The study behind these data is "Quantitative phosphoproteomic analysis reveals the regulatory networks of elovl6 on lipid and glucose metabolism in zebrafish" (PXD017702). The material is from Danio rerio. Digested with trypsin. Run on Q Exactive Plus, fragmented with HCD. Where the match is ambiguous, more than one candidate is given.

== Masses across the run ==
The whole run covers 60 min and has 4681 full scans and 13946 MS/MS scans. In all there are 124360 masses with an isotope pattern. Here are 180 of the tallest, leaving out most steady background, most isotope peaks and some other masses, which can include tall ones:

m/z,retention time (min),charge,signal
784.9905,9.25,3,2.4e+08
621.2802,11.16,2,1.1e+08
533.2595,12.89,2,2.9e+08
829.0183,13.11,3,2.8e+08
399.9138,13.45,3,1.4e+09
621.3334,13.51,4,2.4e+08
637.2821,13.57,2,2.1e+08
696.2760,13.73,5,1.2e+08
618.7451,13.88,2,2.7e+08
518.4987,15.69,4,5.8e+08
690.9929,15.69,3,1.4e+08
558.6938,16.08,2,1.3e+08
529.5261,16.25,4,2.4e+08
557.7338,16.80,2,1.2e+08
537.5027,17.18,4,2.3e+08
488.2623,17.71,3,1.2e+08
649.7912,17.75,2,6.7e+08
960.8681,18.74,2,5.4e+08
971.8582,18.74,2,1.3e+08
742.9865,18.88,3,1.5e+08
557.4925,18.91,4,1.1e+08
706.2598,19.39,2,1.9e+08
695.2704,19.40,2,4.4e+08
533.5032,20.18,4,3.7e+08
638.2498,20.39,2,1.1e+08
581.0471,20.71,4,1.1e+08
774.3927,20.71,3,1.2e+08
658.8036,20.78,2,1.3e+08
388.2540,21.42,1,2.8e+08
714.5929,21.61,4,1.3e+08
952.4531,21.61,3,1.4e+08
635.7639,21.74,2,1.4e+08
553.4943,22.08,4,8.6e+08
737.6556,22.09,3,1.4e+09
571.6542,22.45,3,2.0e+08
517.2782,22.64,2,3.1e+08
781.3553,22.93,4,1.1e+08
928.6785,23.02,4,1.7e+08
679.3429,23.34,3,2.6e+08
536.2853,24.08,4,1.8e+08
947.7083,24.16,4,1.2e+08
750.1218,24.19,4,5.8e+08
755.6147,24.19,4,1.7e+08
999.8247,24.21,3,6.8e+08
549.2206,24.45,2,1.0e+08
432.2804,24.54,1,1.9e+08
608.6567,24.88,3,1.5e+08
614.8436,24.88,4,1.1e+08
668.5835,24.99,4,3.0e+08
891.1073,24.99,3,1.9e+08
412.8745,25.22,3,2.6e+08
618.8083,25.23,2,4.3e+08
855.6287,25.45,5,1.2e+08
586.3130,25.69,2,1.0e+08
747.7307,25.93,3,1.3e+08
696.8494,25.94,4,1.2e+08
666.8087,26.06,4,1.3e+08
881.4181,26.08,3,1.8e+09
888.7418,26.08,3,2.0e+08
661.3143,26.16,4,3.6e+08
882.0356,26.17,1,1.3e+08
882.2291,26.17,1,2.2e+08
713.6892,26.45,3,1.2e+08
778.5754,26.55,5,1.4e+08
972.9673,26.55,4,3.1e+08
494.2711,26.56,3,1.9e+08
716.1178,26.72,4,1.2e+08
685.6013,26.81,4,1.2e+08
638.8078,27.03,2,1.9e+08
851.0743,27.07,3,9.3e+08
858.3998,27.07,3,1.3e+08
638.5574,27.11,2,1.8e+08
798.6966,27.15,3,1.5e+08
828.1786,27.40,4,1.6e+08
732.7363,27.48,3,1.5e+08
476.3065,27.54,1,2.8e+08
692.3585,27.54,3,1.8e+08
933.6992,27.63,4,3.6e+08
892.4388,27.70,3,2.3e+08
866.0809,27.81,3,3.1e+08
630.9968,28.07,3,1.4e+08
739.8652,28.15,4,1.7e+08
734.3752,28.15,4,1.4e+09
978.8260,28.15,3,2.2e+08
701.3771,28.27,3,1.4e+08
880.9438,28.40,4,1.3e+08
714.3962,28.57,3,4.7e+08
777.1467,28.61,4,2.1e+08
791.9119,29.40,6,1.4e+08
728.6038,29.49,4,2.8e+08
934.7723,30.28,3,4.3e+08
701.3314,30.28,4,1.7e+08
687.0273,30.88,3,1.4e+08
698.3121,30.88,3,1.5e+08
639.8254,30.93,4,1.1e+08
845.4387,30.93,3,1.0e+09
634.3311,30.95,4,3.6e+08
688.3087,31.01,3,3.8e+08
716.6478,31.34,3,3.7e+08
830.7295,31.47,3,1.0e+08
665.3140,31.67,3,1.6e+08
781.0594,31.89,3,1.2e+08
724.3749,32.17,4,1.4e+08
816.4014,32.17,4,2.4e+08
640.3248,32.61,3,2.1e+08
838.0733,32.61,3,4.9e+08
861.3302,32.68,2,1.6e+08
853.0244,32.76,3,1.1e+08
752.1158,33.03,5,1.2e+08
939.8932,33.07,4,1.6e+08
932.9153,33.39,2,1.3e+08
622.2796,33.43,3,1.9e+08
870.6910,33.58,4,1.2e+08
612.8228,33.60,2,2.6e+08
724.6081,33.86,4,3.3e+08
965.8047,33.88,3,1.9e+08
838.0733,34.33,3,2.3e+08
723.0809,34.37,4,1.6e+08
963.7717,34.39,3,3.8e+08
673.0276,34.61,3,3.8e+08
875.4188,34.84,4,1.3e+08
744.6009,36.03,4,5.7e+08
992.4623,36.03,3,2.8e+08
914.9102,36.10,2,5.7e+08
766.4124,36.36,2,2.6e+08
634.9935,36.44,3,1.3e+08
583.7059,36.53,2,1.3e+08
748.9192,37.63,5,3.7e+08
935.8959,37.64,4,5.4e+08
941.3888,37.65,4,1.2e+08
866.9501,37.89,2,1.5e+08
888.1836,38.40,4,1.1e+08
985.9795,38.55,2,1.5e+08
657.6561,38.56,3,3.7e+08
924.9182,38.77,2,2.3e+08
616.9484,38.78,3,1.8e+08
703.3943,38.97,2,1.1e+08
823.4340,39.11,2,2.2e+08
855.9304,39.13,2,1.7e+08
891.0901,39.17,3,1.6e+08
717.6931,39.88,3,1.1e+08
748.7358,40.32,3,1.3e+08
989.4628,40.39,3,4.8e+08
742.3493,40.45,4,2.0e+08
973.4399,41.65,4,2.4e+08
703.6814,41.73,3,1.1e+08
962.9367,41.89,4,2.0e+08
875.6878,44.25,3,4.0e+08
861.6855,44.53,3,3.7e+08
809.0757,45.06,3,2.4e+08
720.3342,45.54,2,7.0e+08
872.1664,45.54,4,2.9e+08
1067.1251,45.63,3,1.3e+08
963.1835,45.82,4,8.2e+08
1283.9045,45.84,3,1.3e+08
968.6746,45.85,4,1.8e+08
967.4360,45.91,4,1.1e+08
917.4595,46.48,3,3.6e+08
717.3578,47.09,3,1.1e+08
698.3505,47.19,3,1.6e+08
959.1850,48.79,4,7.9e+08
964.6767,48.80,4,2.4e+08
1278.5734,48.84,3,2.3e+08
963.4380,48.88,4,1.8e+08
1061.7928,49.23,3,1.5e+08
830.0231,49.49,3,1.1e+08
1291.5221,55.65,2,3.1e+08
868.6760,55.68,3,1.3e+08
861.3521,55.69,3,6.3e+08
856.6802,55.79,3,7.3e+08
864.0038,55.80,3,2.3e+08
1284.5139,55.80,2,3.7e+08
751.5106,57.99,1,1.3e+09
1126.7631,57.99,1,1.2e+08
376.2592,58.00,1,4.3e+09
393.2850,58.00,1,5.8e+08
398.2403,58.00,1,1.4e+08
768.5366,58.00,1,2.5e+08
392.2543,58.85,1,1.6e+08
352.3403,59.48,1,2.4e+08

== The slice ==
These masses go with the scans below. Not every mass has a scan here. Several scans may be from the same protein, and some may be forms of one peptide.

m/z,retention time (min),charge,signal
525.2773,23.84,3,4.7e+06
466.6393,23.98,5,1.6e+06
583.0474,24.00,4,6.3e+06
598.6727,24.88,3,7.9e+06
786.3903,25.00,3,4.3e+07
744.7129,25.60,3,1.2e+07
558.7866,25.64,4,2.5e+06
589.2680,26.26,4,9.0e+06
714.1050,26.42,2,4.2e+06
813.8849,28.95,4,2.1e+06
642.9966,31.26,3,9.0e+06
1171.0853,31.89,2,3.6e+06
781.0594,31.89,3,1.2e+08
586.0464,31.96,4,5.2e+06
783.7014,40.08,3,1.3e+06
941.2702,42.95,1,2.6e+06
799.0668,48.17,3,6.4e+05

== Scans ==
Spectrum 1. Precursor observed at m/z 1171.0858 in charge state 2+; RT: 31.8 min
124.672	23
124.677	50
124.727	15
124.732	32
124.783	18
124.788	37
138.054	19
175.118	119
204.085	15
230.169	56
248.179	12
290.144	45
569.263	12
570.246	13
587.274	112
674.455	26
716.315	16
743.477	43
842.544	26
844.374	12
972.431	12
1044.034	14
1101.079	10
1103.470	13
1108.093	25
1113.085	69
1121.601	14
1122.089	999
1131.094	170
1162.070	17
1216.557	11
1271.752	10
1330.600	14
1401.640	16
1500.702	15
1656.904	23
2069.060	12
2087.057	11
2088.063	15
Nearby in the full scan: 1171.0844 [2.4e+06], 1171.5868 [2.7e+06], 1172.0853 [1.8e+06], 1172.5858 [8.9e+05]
Interpreted peaks:
1122.089: precursor-H3PO4 2+
175.118: y1
587.274: y5
230.169: tag ion
290.144: y2
743.477: b3-H3PO4
842.544: b4-H3PO4
674.455: b2
1656.904: b11-H3PO4
1162.070: precursor-H2O 2+
1401.640: y12
716.315: y6
1500.702: y13
1330.600: y11
570.246: y5-NH3
1103.470: y9
972.431: y8
844.374: y7
2069.060: b15-H3PO4
569.263: y5-H2O
1216.557: y10
1271.752: b8-H3PO4
Leading candidate: (tmt)-SK(tmt)S(ph)VANLMQQEPAEDR
Estimated confidence: 95%
Protein: BAR/IMD domain-containing adapter protein 2-like 1 (baiap2l1b, A0A8M3AYE5)

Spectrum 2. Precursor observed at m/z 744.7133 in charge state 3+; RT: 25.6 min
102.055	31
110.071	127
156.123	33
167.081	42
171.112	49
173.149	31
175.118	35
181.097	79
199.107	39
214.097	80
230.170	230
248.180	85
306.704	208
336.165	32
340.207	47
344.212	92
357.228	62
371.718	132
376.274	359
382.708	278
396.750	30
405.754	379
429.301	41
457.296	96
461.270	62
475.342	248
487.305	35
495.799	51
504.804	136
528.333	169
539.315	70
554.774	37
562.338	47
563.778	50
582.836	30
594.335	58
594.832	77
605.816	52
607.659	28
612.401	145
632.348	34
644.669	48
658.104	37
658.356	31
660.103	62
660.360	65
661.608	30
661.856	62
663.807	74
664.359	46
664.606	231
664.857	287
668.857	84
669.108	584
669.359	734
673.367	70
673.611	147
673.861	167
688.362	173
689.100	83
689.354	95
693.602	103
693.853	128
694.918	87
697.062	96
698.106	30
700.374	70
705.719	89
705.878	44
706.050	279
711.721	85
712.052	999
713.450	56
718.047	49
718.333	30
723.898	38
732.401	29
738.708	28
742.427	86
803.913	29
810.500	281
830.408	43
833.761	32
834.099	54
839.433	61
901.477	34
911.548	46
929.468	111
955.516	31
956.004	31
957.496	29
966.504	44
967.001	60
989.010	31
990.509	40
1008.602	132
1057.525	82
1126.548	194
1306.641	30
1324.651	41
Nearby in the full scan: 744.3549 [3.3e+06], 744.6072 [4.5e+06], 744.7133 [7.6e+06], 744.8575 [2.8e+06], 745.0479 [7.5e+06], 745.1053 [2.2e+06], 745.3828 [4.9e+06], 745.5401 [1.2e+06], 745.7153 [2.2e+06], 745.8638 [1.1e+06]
Interpreted peaks:
712.052: precursor-H3PO4 3+
405.754: y5 2+
376.274: y1
810.500: y5
475.342: y2
230.170: tag ion
306.704: y3 2+
1126.548: b9-H3PO4
688.362: b4
528.333: b3
612.401: y3
504.804: y7 2+
1008.602: y7
110.071: H immonium
929.468: b7
457.296: b2
344.212: b1
1057.525: b8
181.097: int PT-H2O
539.315: y8-H3PO4 2+
357.228: y4 2+
839.433: y14-H3PO4 2+
713.450: y4
495.799: y7-H2O 2+
171.112: int PT-CO
911.548: y6
830.408: b14-H3PO4 2+
1324.651: b11-H3PO4
429.301: a2
199.107: int PT
723.898: y12-H3PO4 2+
901.477: a7
336.165: int PTH
396.750: y5-H2O 2+
803.913: y13-H3PO4 2+
738.708: precursor-H2O 3+
Leading candidate: (tmt)-NIAC(cam)GPSQS(ph)PTPTHVK(tmt)
Estimated confidence: 99%
Protein: Wu:fc93h12 (wu:fc93h12, A0A2R8RIL8)

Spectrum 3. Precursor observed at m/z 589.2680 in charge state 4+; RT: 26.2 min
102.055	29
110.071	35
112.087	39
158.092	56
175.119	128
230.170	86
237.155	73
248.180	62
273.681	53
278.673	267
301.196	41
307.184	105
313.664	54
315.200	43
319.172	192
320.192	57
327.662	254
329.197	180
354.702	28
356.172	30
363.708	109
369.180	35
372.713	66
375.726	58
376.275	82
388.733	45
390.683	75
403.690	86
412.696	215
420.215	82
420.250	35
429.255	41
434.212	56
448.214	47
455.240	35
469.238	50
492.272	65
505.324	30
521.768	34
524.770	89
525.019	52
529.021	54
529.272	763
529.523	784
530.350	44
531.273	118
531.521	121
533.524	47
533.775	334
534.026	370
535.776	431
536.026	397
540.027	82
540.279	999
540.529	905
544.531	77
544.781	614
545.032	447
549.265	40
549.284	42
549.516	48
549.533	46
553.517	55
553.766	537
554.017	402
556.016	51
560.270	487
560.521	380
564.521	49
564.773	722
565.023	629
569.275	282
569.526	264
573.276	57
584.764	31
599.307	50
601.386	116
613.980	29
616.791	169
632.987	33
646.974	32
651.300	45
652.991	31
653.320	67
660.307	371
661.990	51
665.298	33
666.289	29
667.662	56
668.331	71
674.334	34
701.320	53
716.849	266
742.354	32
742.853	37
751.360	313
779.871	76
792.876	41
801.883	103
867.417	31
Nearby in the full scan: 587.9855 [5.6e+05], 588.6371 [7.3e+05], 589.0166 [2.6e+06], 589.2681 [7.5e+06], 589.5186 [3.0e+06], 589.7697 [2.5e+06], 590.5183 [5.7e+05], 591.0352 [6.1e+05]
Interpreted peaks: no ion series assigned
Leading candidate: unidentified

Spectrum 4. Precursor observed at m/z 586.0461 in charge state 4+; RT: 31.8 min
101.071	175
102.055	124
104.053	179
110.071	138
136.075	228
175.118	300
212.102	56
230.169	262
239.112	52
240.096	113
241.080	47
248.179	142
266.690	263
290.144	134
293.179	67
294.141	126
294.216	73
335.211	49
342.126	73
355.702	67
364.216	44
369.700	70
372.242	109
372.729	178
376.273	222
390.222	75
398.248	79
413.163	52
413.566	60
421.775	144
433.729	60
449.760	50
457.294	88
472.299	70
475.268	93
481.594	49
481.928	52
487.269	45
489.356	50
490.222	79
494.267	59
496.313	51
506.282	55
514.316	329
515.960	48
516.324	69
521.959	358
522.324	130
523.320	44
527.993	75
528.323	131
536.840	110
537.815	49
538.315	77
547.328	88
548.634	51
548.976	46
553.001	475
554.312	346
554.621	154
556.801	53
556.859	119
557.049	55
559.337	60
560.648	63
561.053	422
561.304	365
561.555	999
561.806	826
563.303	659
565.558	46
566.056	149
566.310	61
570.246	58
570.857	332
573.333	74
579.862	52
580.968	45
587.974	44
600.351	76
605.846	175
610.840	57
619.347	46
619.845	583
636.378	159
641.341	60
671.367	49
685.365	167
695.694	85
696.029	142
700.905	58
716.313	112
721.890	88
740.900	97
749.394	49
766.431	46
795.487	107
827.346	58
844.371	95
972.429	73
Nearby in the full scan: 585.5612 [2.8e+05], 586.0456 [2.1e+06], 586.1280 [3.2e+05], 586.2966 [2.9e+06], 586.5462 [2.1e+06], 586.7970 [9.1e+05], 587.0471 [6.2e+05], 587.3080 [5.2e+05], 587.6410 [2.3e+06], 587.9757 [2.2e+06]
Same neutral mass as scan 1, at another charge and at about the same time. A modification may sit on another residue here, which would move the fragments between the two sites. The peaks in common include that scan's y1, y2, y6, y7 and y8.
Interpreted peaks:
563.303: b6 2+
619.845: b7 2+
570.857: b7-H3PO4 2+
514.316: b6-H3PO4 2+
175.118: y1
230.169: tag ion
104.053: M immonium
101.071: Q immonium
685.365: b8 2+
636.378: b8-H3PO4 2+
421.775: b4-H3PO4 2+
290.144: y2
294.141: y5 2+
102.055: E immonium
716.313: y6
372.242: b3-H3PO4 2+
844.371: y7
457.294: b5-H3PO4 2+
490.222: y4
972.429: y8
827.346: y7-NH3
570.246: y5-NH3
610.840: b7-H2O 2+
506.282: b5 2+
413.163: int PAED
749.394: b9 2+
Leading candidate: (tmt)-S(ph)K(tmt)SVANLMQQEPAEDR
Estimated confidence: 60%
Close rivals: (tmt)-SK(tmt)S(ph)VANLMQQEPAEDR - 40%
Protein: BAR/IMD domain-containing adapter protein 2-like 1 (baiap2l1b, A0A8M3AYE5)

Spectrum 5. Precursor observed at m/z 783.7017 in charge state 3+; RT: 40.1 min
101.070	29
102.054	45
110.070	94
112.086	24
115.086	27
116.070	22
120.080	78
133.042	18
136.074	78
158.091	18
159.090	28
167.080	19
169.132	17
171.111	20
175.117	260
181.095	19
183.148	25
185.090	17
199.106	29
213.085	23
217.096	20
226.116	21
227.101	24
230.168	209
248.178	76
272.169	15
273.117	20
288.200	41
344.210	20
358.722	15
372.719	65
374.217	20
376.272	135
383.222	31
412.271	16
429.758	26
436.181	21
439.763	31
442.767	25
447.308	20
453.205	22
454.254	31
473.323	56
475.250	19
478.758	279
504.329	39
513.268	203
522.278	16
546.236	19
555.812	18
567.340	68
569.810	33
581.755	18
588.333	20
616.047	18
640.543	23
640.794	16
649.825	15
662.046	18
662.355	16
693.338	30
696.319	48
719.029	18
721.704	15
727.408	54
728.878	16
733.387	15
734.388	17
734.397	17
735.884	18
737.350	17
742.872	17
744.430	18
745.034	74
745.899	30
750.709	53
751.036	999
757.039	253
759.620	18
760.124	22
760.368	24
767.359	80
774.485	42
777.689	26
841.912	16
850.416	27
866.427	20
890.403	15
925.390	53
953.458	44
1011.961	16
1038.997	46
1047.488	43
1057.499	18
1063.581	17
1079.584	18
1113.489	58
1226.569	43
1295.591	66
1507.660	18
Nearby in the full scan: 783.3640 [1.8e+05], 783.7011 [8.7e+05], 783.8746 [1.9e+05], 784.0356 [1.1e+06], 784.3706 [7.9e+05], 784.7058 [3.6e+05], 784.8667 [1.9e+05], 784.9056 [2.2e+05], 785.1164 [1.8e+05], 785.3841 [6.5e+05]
Interpreted peaks:
751.036: precursor-H3PO4 3+
478.758: b6 2+
175.117: y1
230.168: tag ion
513.268: b7-H3PO4 2+
767.359: y7
136.074: Y immonium
1295.591: y12-H3PO4
372.719: b4 2+
1113.489: y10
727.408: b4-NH3
696.319: y6
1038.997: b17-H3PO4 2+
953.458: y9
1226.569: y11
569.810: b8-H3PO4 2+
693.338: b10-H3PO4 2+
850.416: b14-H3PO4 2+
777.689: precursor-H2O 3+
112.086: R-NH3 immonium
213.085: int PD
453.205: y3
436.181: y3-NH3
171.111: int VA
866.427: y8
588.333: b3
344.210: b1
273.117: y2-NH3
475.250: b2
1507.660: y14-H3PO4
158.091: y1-NH3
133.042: C(cam) immonium
744.430: b4
742.872: b11-H3PO4 2+
185.090: int PD-CO
890.403: b14-H2O 2+
649.825: b9-H3PO4 2+
Leading candidate: (tmt)-NMLRPDS(ph)IC(cam)SVAGSVYDR
Estimated confidence: 99%
Protein: Pleckstrin homology domain-containing family A member 5 isoform X1 (plekha5, A0A8M2BBV2)

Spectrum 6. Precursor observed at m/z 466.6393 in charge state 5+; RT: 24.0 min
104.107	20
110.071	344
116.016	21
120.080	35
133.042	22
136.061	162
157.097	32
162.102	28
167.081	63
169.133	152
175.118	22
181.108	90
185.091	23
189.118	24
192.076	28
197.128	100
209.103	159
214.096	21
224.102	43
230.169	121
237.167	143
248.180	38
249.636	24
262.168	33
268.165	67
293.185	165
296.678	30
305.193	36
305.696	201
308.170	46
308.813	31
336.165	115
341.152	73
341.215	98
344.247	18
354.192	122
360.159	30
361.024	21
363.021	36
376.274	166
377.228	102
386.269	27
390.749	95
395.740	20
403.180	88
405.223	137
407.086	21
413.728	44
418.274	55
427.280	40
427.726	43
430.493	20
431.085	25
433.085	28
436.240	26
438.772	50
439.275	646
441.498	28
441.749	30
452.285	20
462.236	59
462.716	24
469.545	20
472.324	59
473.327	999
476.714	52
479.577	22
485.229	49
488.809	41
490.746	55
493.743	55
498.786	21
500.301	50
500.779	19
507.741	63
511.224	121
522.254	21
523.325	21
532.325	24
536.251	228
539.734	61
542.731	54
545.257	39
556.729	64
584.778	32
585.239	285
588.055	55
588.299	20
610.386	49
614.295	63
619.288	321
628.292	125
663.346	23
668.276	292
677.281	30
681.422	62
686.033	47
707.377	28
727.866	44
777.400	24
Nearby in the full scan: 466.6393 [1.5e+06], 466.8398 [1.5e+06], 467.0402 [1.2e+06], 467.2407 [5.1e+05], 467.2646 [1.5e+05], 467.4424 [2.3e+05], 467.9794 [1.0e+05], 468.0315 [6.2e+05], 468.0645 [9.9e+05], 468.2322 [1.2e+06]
Interpreted peaks:
473.327: y2
439.275: y6 2+
110.071: H immonium
668.276: b9-H2O 2+
585.239: b7 2+
536.251: b7-H3PO4 2+
305.696: y3 2+
376.274: y1
293.185: y6 3+
209.103: int AH
169.133: int VP-CO
237.167: y2 2+
405.223: int PVAH
628.292: b9-H3PO4 2+
354.192: b4-H3PO4 2+
230.169: tag ion
197.128: int VP
341.215: y4 2+
390.749: y5 2+
181.108: int AH-CO
403.180: b4 2+
268.165: int PVA
556.729: b6 2+
507.741: b6-H3PO4 2+
167.081: int PS-H2O
681.422: y4
476.714: b5 2+
610.386: y3
308.170: int VAH
427.726: b5-H3PO4 2+
488.809: y7 2+
120.080: F immonium
262.168: b2 2+
584.778: b8-H3PO4 2+
157.097: int PS-CO
296.678: b3-H3PO4 2+
677.281: b9 2+
707.377: b4-H3PO4
386.269: b1
532.325: y8 2+
185.091: int PS
133.042: C(cam) immonium
523.325: b2
Leading candidate: (tmt)-RHS(ph)DFC(cam)GPSVPVAHPK(tmt)
Estimated confidence: 99%
Protein: MAP/microtubule affinity-regulating kinase 3 (mark4b, A0A8M2B3S3)

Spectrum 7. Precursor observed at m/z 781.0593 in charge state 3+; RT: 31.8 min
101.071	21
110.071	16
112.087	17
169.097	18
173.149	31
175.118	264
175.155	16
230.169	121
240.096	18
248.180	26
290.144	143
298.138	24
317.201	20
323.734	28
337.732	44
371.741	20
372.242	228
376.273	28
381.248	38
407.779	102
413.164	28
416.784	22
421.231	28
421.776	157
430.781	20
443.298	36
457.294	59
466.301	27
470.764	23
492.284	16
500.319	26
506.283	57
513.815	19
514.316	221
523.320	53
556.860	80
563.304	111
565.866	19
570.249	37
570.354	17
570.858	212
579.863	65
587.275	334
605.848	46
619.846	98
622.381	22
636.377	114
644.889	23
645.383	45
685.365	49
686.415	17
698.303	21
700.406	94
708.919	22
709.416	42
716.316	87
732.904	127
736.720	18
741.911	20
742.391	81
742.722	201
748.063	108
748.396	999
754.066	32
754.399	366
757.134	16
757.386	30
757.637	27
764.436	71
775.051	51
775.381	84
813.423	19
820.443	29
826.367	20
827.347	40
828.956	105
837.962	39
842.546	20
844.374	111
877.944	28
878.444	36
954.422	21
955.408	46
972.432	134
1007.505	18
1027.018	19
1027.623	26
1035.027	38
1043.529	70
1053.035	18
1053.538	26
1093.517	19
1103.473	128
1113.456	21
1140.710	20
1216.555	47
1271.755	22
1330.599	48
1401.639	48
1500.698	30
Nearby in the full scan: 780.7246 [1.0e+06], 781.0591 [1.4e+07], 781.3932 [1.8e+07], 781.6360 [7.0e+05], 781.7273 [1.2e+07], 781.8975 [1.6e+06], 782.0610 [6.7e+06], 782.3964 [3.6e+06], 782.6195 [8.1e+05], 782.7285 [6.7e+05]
Same neutral mass as scan 1, in a different charge state and at about the same time. The peaks in common include that scan's y6, y7, y8, y9, y10, y11, y12 and y13.
Interpreted peaks:
748.396: precursor-H3PO4 3+
587.275: y5
175.118: y1
372.242: b3-H3PO4 2+
514.316: b6-H3PO4 2+
570.858: b7-H3PO4 2+
421.776: b4-H3PO4 2+
290.144: y2
972.432: y8
1103.473: y9
230.169: tag ion
636.377: b8-H3PO4 2+
844.374: y7
563.304: b6 2+
828.956: b11-H3PO4 2+
619.846: b7 2+
700.406: b9-H3PO4 2+
716.316: y6
775.381: precursor-NH3 3+
764.436: b10-H3PO4 2+
457.294: b5-H3PO4 2+
506.283: b5 2+
775.051: precursor-H2O 3+
685.365: b8 2+
1330.599: y11
1401.639: y12
1216.555: y10
955.408: y8-NH3
337.732: b2 2+
827.347: y7-NH3
1035.027: b15-H3PO4 2+
570.249: y5-NH3
878.444: b11 2+ isotope
1500.698: y13
421.231: b3 2+
413.164: int PAED
877.944: b11 2+
1027.623: b6-H3PO4
298.138: int EPA
470.764: b4 2+
1271.755: b8-H3PO4
954.422: y8-H2O
101.071: Q immonium
698.303: y6-H2O
317.201: b1
826.367: y7-H2O
1140.710: b7-H3PO4
842.546: b4-H3PO4
813.423: b10 2+
169.097: int PA
112.087: R-NH3 immonium
Leading candidate: (tmt)-SK(tmt)S(ph)VANLMQQEPAEDR
Estimated confidence: 95%
Protein: BAR/IMD domain-containing adapter protein 2-like 1 (baiap2l1b, A0A8M3AYE5)

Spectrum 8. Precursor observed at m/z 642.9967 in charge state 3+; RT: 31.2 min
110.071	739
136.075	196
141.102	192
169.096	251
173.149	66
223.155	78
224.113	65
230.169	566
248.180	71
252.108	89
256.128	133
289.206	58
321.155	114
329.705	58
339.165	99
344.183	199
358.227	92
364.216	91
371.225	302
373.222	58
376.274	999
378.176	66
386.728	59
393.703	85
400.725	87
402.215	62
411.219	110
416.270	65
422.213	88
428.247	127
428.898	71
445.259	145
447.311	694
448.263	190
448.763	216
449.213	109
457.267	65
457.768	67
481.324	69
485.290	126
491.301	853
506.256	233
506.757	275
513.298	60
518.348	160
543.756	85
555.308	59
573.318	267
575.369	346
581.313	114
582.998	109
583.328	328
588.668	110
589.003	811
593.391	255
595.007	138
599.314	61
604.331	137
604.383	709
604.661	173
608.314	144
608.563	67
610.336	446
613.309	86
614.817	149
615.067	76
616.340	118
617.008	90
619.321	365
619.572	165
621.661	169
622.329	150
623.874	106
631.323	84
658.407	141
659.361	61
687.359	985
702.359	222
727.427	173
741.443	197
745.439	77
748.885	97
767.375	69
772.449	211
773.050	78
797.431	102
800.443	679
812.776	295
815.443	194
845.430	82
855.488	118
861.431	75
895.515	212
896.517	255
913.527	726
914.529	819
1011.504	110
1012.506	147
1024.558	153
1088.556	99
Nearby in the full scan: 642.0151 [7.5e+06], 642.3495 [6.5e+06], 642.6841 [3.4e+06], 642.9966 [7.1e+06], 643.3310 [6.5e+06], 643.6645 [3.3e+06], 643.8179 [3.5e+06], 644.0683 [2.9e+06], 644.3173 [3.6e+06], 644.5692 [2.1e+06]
Interpreted peaks:
376.274: y1
491.301: y2
110.071: H immonium
604.383: y3
230.169: tag ion
610.336: precursor-H3PO4 3+
371.225: y4 2+
741.443: y4
621.661: precursor-CH4SO 3+
428.247: y5 2+
485.290: b3-H3PO4
855.488: y5
1088.556: b9-H3PO4
422.213: int GLNH
613.309: b10-H3PO4 2+
861.431: b7-H3PO4
416.270: b2
513.298: y7 2+
555.308: y8-NH3 2+
289.206: a1
Leading candidate: (tmt)-SVS(ph)M(ox)ATGLNHIDK(tmt)
Estimated confidence: 95%
Protein: BAR/IMD domain-containing adapter protein 2-like 1 (baiap2l1b, A0A8M3AYE5)

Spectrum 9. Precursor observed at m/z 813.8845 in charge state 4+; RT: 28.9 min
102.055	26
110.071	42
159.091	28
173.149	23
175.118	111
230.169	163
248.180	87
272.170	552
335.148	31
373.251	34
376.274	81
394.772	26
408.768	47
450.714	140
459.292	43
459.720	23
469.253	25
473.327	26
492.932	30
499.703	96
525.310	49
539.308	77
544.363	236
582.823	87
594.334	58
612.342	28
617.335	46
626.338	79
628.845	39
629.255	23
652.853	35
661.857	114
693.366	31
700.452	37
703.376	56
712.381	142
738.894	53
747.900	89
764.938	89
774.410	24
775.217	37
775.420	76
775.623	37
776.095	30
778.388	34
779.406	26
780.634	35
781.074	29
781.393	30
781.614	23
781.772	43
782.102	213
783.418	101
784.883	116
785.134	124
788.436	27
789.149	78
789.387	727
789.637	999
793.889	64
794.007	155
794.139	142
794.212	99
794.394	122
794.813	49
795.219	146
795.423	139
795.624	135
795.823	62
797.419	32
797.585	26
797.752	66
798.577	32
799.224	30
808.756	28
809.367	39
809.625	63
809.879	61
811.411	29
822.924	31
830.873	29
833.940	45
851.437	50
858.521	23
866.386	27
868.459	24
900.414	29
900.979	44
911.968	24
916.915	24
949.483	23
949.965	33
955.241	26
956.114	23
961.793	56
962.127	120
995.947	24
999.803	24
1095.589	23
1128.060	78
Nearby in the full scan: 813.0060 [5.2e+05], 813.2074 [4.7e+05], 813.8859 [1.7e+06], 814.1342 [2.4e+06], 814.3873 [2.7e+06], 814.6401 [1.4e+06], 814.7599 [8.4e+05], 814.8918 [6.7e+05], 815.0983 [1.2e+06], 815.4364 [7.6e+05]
Interpreted peaks:
789.637: precursor-H3PO4 4+ isotope
789.387: precursor-H3PO4 4+
272.170: y2
230.169: tag ion
712.381: b10 2+
450.714: y7-H3PO4 2+
661.857: b9 2+
175.118: y1
783.418: b12 2+
499.703: y7 2+
747.900: b11 2+
582.823: b7 2+
626.338: b8 2+
1128.060: b19 2+
539.308: b6 2+
809.625: precursor-NH3 4+
809.879: precursor-NH3 4+ isotope
703.376: b10-H2O 2+
738.894: b11-H2O 2+
408.768: b4 2+
617.335: b8-H2O 2+
833.940: b13 2+
459.292: b5 2+
652.853: b9-H2O 2+
373.251: b3 2+
900.414: y7-H3PO4
830.873: y15-H3PO4 2+
159.091: W immonium
866.386: y16-H3PO4 2+
102.055: E immonium
868.459: b14-H2O 2+
774.410: b12-H2O 2+
916.915: y17-H3PO4 2+
995.947: y19-H3PO4 2+
911.968: b15-H2O 2+
949.483: b16 2+
Leading candidate: (tmt)-K(tmt)ASATC(cam)SSATAATSSGLEDWGC(cam)RS(ph)PR
Estimated confidence: 99%
Protein: ubiquitinyl hydrolase 1 (otud5b, F1QPN8)

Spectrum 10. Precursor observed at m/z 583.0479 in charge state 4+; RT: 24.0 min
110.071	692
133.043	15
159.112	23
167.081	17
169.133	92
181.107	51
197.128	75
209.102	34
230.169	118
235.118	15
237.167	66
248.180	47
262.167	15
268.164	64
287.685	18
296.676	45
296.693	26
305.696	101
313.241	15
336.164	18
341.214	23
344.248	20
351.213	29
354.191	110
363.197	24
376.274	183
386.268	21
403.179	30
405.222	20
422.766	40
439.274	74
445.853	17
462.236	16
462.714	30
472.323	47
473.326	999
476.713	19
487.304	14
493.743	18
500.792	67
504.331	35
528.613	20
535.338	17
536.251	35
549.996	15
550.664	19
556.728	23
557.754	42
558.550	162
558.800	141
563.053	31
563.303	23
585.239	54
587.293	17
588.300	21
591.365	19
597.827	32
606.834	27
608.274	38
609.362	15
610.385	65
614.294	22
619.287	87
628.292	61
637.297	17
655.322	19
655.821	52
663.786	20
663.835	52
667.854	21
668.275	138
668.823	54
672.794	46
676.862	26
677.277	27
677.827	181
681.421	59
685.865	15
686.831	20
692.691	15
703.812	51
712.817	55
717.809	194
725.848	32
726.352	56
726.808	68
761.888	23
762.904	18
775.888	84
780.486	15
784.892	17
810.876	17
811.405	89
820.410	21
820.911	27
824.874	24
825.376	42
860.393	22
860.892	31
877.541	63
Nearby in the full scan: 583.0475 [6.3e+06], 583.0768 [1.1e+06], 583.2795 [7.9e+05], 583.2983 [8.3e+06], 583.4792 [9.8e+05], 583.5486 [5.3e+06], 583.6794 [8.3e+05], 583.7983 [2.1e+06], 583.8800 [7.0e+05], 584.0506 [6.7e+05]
Same neutral mass as scan 6, at another charge and at about the same time. Shared peaks include that scan's y1, y2, y2 2+, y3, y3 2+, y4, y4 2+ and y6 2+.
Interpreted peaks:
473.326: y2
110.071: H immonium
717.809: b10-H2O 2+
376.274: y1
677.827: b10-H3PO4 2+
558.550: precursor-H3PO4 4+
558.800: precursor-H3PO4 4+ isotope
668.275: b9-H2O 2+
230.169: tag ion
354.191: b4-H3PO4 2+
305.696: y3 2+
169.133: int VP-CO
811.405: b13-H3PO4 2+
775.888: b12-H3PO4 2+
197.128: int VP
439.274: y6 2+
726.808: b10 2+
237.167: y2 2+
610.385: y3
268.164: int PVA
877.541: y6
628.292: b9-H3PO4 2+
681.421: y4
726.352: b11-H3PO4 2+
585.239: b7 2+
181.107: int AH-CO
296.676: b3-H3PO4 2+
825.376: b12 2+ isotope
536.251: b7-H3PO4 2+
209.102: int AH
860.892: b13 2+ isotope
403.179: b4 2+
677.277: b9 2+
824.874: b12 2+
341.214: y4 2+
556.728: b6 2+
860.393: b13 2+
386.268: b1
405.222: int PVAH
476.713: b5 2+
762.904: y12 2+
609.362: y10 2+
133.043: C(cam) immonium
235.118: int HP
262.167: b2 2+
780.486: y5
Leading candidate: (tmt)-RHS(ph)DFC(cam)GPSVPVAHPK(tmt)
Estimated confidence: 99%
Protein: MAP/microtubule affinity-regulating kinase 3 (mark4b, A0A8M2B3S3)

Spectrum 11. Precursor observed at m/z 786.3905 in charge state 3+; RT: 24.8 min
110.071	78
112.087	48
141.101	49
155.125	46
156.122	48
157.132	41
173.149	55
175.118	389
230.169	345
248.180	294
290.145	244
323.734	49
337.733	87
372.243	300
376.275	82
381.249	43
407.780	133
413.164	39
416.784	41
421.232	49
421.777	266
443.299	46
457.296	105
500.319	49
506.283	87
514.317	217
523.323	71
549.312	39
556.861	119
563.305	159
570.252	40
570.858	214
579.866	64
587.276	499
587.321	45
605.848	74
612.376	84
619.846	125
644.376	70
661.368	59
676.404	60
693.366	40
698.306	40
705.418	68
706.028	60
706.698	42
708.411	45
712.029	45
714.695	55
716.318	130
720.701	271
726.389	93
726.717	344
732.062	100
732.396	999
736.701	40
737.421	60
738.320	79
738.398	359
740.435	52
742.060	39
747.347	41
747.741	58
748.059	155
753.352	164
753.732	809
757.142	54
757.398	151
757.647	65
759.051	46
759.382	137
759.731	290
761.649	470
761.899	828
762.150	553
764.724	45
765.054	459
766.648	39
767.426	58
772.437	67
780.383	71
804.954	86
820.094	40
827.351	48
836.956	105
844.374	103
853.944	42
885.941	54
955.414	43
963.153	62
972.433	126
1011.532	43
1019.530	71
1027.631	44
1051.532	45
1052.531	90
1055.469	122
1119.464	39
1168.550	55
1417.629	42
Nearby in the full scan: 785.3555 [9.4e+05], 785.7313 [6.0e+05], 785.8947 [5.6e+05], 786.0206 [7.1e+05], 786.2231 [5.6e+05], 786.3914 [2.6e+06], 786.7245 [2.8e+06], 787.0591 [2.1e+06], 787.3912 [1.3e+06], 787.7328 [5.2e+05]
Against scan 1, this peptide measures about 15.99 Da heavier. The peaks in common include scan 1's y1, y2, y5, y6, y7 and y8. Moved by the same mass: that scan's y9 to 1119.464, y12 to 1417.629.
Interpreted peaks:
753.732: precursor-H3PO4 3+
587.276: y5
765.054: precursor-CH4SO 3+
175.118: y1
230.169: tag ion
372.243: b3-H3PO4 2+
421.777: b4-H3PO4 2+
290.145: y2
514.317: b6-H3PO4 2+
570.858: b7-H3PO4 2+
563.305: b6 2+
757.398: b9 2+
716.318: y6
972.433: y8
619.846: b7 2+
1055.469: y9-CH4SO
836.956: b11-H3PO4 2+
457.296: b5-H3PO4 2+
844.374: y7
506.283: b5 2+
337.733: b2 2+
780.383: precursor-H2O 3+
644.376: b8-H3PO4 2+
772.437: b10-H3PO4 2+
1168.550: y10-CH4SO
885.941: b11 2+
421.232: b3 2+
827.351: y7-NH3
112.087: R-NH3 immonium
708.411: b9-H3PO4 2+
1027.631: b6-H3PO4
955.414: y8-NH3
1417.629: y12
693.366: b8 2+
570.252: y5-NH3
698.306: y6-H2O
413.164: int PAED
1119.464: y9
Leading candidate: (tmt)-SK(tmt)S(ph)VANLM(ox)QQEPAEDR
Estimated confidence: 80%
Close rivals: (tmt)-S(ph)K(tmt)SVANLM(ox)QQEPAEDR - 20%
Protein: BAR/IMD domain-containing adapter protein 2-like 1 (baiap2l1b, A0A8M3AYE5)

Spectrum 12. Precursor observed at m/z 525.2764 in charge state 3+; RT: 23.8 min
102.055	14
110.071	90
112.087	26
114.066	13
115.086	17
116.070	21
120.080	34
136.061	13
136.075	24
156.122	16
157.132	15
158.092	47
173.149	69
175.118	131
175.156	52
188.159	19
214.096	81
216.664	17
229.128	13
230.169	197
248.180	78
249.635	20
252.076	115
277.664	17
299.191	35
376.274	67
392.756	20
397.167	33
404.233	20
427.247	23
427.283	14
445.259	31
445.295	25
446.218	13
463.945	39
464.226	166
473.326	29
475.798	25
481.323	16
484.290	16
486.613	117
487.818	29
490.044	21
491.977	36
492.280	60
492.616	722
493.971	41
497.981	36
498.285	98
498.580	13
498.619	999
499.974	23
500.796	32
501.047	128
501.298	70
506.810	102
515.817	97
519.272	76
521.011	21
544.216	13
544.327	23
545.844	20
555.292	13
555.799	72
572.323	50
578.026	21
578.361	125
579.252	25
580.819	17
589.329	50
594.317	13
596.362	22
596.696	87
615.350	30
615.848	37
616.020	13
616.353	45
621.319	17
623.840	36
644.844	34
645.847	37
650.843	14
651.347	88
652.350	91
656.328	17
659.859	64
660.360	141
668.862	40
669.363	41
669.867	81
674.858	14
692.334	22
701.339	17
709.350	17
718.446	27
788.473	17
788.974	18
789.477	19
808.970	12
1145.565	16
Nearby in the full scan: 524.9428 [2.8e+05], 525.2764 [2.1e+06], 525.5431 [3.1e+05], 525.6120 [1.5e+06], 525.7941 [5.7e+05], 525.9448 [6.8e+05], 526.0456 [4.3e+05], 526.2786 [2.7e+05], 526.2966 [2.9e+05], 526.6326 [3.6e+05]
Interpreted peaks:
492.616: precursor-H3PO4 3+
230.169: tag ion
464.226: y4
175.118: y1
506.810: b5-H3PO4 2+
498.285: b4 2+
519.272: precursor-H2O 3+
555.799: b5 2+
589.329: y8 2+
158.092: y1-NH3
616.353: b7-H3PO4 2+ isotope
615.848: b7-H3PO4 2+
397.167: b1
112.087: R-NH3 immonium
579.252: y5
427.247: b2-H3PO4
692.334: y6
392.756: b3-H3PO4 2+
621.319: b6 2+
580.819: y8-NH3 2+
229.128: y2-NH3
446.218: y4-H2O
Leading candidate: (tmt)-S(ph)QK(tmt)LDMSAR
Estimated confidence: 99%
Protein: non-specific serine/threonine protein kinase (cdc42bpb, A0A8M9P2Q2)

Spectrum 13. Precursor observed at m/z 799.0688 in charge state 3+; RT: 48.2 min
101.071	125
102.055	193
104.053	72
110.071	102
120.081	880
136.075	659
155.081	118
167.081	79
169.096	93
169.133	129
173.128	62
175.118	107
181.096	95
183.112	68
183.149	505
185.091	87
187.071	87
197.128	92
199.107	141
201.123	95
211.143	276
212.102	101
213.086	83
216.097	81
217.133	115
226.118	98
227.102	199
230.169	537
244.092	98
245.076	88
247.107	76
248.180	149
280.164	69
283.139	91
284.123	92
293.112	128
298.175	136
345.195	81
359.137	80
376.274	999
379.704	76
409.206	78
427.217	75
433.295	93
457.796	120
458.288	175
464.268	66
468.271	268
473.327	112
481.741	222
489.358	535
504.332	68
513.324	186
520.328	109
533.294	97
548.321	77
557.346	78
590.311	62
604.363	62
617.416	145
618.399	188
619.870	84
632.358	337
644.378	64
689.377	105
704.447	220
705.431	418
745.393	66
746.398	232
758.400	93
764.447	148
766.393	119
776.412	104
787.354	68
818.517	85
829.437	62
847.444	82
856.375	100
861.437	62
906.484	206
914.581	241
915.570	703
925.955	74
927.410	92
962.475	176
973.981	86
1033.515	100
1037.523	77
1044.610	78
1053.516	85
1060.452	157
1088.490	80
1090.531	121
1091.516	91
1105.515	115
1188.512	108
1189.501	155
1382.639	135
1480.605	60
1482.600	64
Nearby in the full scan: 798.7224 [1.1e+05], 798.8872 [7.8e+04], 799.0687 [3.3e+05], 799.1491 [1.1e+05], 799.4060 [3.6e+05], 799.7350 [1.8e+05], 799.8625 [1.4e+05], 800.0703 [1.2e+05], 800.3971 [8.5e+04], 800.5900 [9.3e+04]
Interpreted peaks:
376.274: y1
120.081: F immonium
915.570: y6
136.075: Y immonium
230.169: tag ion
489.358: y2
183.149: int PL-CO
705.431: y4
632.358: b4-H3PO4
211.143: int PL
227.102: int EP
102.055: E immonium
618.399: y3
962.475: b8-H3PO4
458.288: y6 2+
1060.452: b8
199.107: int EP-CO
298.175: int PLS
1382.639: b11-H3PO4
293.112: int YE
101.071: Q immonium
1090.531: b9-H3PO4
1188.512: b9
689.377: b5-H3PO4
776.412: b6-H3PO4
856.375: b6-H2O
244.092: int DQ
533.294: b3-H3PO4
201.123: int LS
927.410: b7-H2O
187.071: int AD
818.517: y5
847.444: b7-H3PO4
216.097: int GSA
1044.610: y7
427.217: int EPLS
280.164: int PLS-H2O
787.354: b5
183.112: int LS-H2O
464.268: b2
173.128: int LS-CO
1480.605: b11
Leading candidate: (tmt)-SFS(ph)VGSADQYEPLSQ(deam)IK(tmt)
Estimated confidence: 90%
Protein: Wu:fc93h12 (wu:fc93h12, A0A2R8RIL8)

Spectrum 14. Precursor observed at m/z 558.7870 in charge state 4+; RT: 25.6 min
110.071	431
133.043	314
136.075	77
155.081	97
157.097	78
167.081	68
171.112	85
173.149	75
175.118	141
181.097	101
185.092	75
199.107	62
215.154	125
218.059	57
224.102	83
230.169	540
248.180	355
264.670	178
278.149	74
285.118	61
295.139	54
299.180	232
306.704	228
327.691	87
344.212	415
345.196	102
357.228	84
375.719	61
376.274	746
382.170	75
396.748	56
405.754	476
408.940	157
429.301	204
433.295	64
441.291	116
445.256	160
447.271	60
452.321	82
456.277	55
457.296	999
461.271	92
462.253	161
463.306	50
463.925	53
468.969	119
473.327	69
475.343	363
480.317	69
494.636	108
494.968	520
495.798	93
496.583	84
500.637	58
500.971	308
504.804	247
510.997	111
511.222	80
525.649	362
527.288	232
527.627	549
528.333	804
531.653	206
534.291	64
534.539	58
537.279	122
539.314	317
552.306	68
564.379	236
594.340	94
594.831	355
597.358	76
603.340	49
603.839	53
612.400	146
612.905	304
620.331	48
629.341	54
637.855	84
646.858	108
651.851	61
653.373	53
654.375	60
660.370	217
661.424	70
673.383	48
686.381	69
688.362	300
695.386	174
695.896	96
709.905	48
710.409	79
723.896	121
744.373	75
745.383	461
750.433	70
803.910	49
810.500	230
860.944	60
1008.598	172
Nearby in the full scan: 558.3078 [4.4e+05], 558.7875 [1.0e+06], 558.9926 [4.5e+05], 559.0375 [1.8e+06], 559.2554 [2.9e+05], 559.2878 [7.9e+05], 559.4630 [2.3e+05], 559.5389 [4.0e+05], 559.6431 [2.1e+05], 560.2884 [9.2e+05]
The same neutral mass as scan 2, in a different charge state and at about the same time. Recurring here: scan 2's y2, y3, y3 2+, y4 2+, y5, y5 2+, y7 and y7 2+.
Interpreted peaks:
457.296: b2
528.333: b3
376.274: y1
230.169: tag ion
405.754: y5 2+
745.383: b5
110.071: H immonium
344.212: b1
475.343: y2
539.314: y8-H3PO4 2+
133.043: C(cam) immonium
688.362: b4
504.804: y7 2+
810.500: y5
306.704: y3 2+
660.370: a4
429.301: a2
695.386: y11-H3PO4 2+
1008.598: y7
612.400: y3
723.896: y12-H3PO4 2+
646.858: y10-H3PO4 2+
181.097: int PT-H2O
155.081: int GP
495.798: y7-H2O 2+
171.112: int PT-CO
357.228: y4 2+
496.583: y11 3+
157.097: int PS-CO
744.373: y11 2+
185.092: int PS
167.081: int PS-H2O
534.291: precursor-H3PO4 4+
199.107: int PT
447.271: y6-H2O 2+
534.539: precursor-H3PO4 4+ isotope
218.059: int C(cam)G
396.748: y5-H2O 2+
456.277: y6 2+
603.839: y9-H3PO4 2+ isotope
603.340: y9-H3PO4 2+
803.910: y13-H3PO4 2+
Leading candidate: (tmt)-NIAC(cam)GPSQS(ph)PTPTHVK(tmt)
Estimated confidence: 98%
Protein: Wu:fc93h12 (wu:fc93h12, A0A2R8RIL8)

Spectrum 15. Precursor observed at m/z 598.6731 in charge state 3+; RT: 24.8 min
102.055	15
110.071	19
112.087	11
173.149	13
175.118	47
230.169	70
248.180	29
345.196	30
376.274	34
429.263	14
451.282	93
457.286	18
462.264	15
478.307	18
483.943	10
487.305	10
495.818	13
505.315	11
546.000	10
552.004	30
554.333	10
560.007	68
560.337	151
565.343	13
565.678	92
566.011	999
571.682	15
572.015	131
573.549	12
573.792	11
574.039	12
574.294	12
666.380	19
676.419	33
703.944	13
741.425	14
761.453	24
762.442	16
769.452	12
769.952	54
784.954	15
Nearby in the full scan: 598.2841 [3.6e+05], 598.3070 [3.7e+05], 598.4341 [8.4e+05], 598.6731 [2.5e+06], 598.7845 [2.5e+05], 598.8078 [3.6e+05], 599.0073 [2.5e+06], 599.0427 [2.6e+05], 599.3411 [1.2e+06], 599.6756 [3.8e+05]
Interpreted peaks:
566.011: precursor-H3PO4 3+
230.169: tag ion
175.118: y1
676.419: y10-H3PO4 2+
345.196: b1
761.453: b10-H3PO4 2+
478.307: b4 2+
462.264: y4
741.425: y7-H3PO4
112.087: R-NH3 immonium
483.943: y10 3+
Leading candidate: (tmt)-DK(tmt)PRPLS(ph)SISR
Estimated confidence: 75%
Close rivals: (tmt)-DK(tmt)PRPLSS(ph)ISR - 10%; (tmt)-DK(tmt)PRPLSSIS(ph)R - 5%
Protein: non-specific serine/threonine protein kinase (cdc42bpb, A0A8M9P2Q2)

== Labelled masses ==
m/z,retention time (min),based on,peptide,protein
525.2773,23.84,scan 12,(tmt)-S(ph)QK(tmt)LDMSAR,cdc42bpb
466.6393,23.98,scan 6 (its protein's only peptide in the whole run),(tmt)-RHS(ph)DFC(cam)GPSVPVAHPK(tmt),mark4b (rests on one peptide)
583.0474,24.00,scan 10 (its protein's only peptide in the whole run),(tmt)-RHS(ph)DFC(cam)GPSVPVAHPK(tmt),mark4b (rests on one peptide)
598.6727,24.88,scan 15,(tmt)-DK(tmt)PRPLS(ph)SISR (site uncertain),cdc42bpb
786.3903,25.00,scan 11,(tmt)-SK(tmt)S(ph)VANLM(ox)QQEPAEDR (site uncertain),baiap2l1b
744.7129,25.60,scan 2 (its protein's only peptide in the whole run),(tmt)-NIAC(cam)GPSQS(ph)PTPTHVK(tmt),wu:fc93h12 (rests on one peptide)
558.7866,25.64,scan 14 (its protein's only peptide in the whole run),(tmt)-NIAC(cam)GPSQS(ph)PTPTHVK(tmt),wu:fc93h12 (rests on one peptide)
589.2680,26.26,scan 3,unknown,-
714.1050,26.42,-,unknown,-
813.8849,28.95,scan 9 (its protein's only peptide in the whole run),(tmt)-K(tmt)ASATC(cam)SSATAATSSGLEDWGC(cam)RS(ph)PR,otud5b (rests on one peptide)
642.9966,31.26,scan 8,(tmt)-SVS(ph)M(ox)ATGLNHIDK(tmt),baiap2l1b
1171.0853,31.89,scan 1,(tmt)-SK(tmt)S(ph)VANLMQQEPAEDR,baiap2l1b
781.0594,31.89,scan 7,(tmt)-SK(tmt)S(ph)VANLMQQEPAEDR,baiap2l1b
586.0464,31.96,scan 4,(tmt)-S(ph)K(tmt)SVANLMQQEPAEDR (site uncertain),baiap2l1b
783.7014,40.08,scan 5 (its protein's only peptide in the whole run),(tmt)-NMLRPDS(ph)IC(cam)SVAGSVYDR,plekha5 (rests on one peptide)
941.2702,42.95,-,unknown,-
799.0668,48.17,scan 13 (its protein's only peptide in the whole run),(tmt)-SFS(ph)VGSADQYEPLSQ(deam)IK(tmt),wu:fc93h12 (rests on one peptide)

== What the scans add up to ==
- Scans 1, 4, 7, 8 and 11: 2 peptides of BAR/IMD domain-containing adapter protein 2-like 1 (baiap2l1b, A0A8M3AYE5). These scans cover residues 312-324 and 401-416 of its 485 residues.
- Scans 2, 13 and 14: 2 peptides of Wu:fc93h12 (wu:fc93h12, A0A2R8RIL8). These scans cover residues 304-320 and 767-782 of its 1300 residues.
- Scans 12 and 15: 2 peptides of non-specific serine/threonine protein kinase (cdc42bpb, A0A8M9P2Q2). These scans cover residues 865-873 and 1700-1710 of its 1789 residues.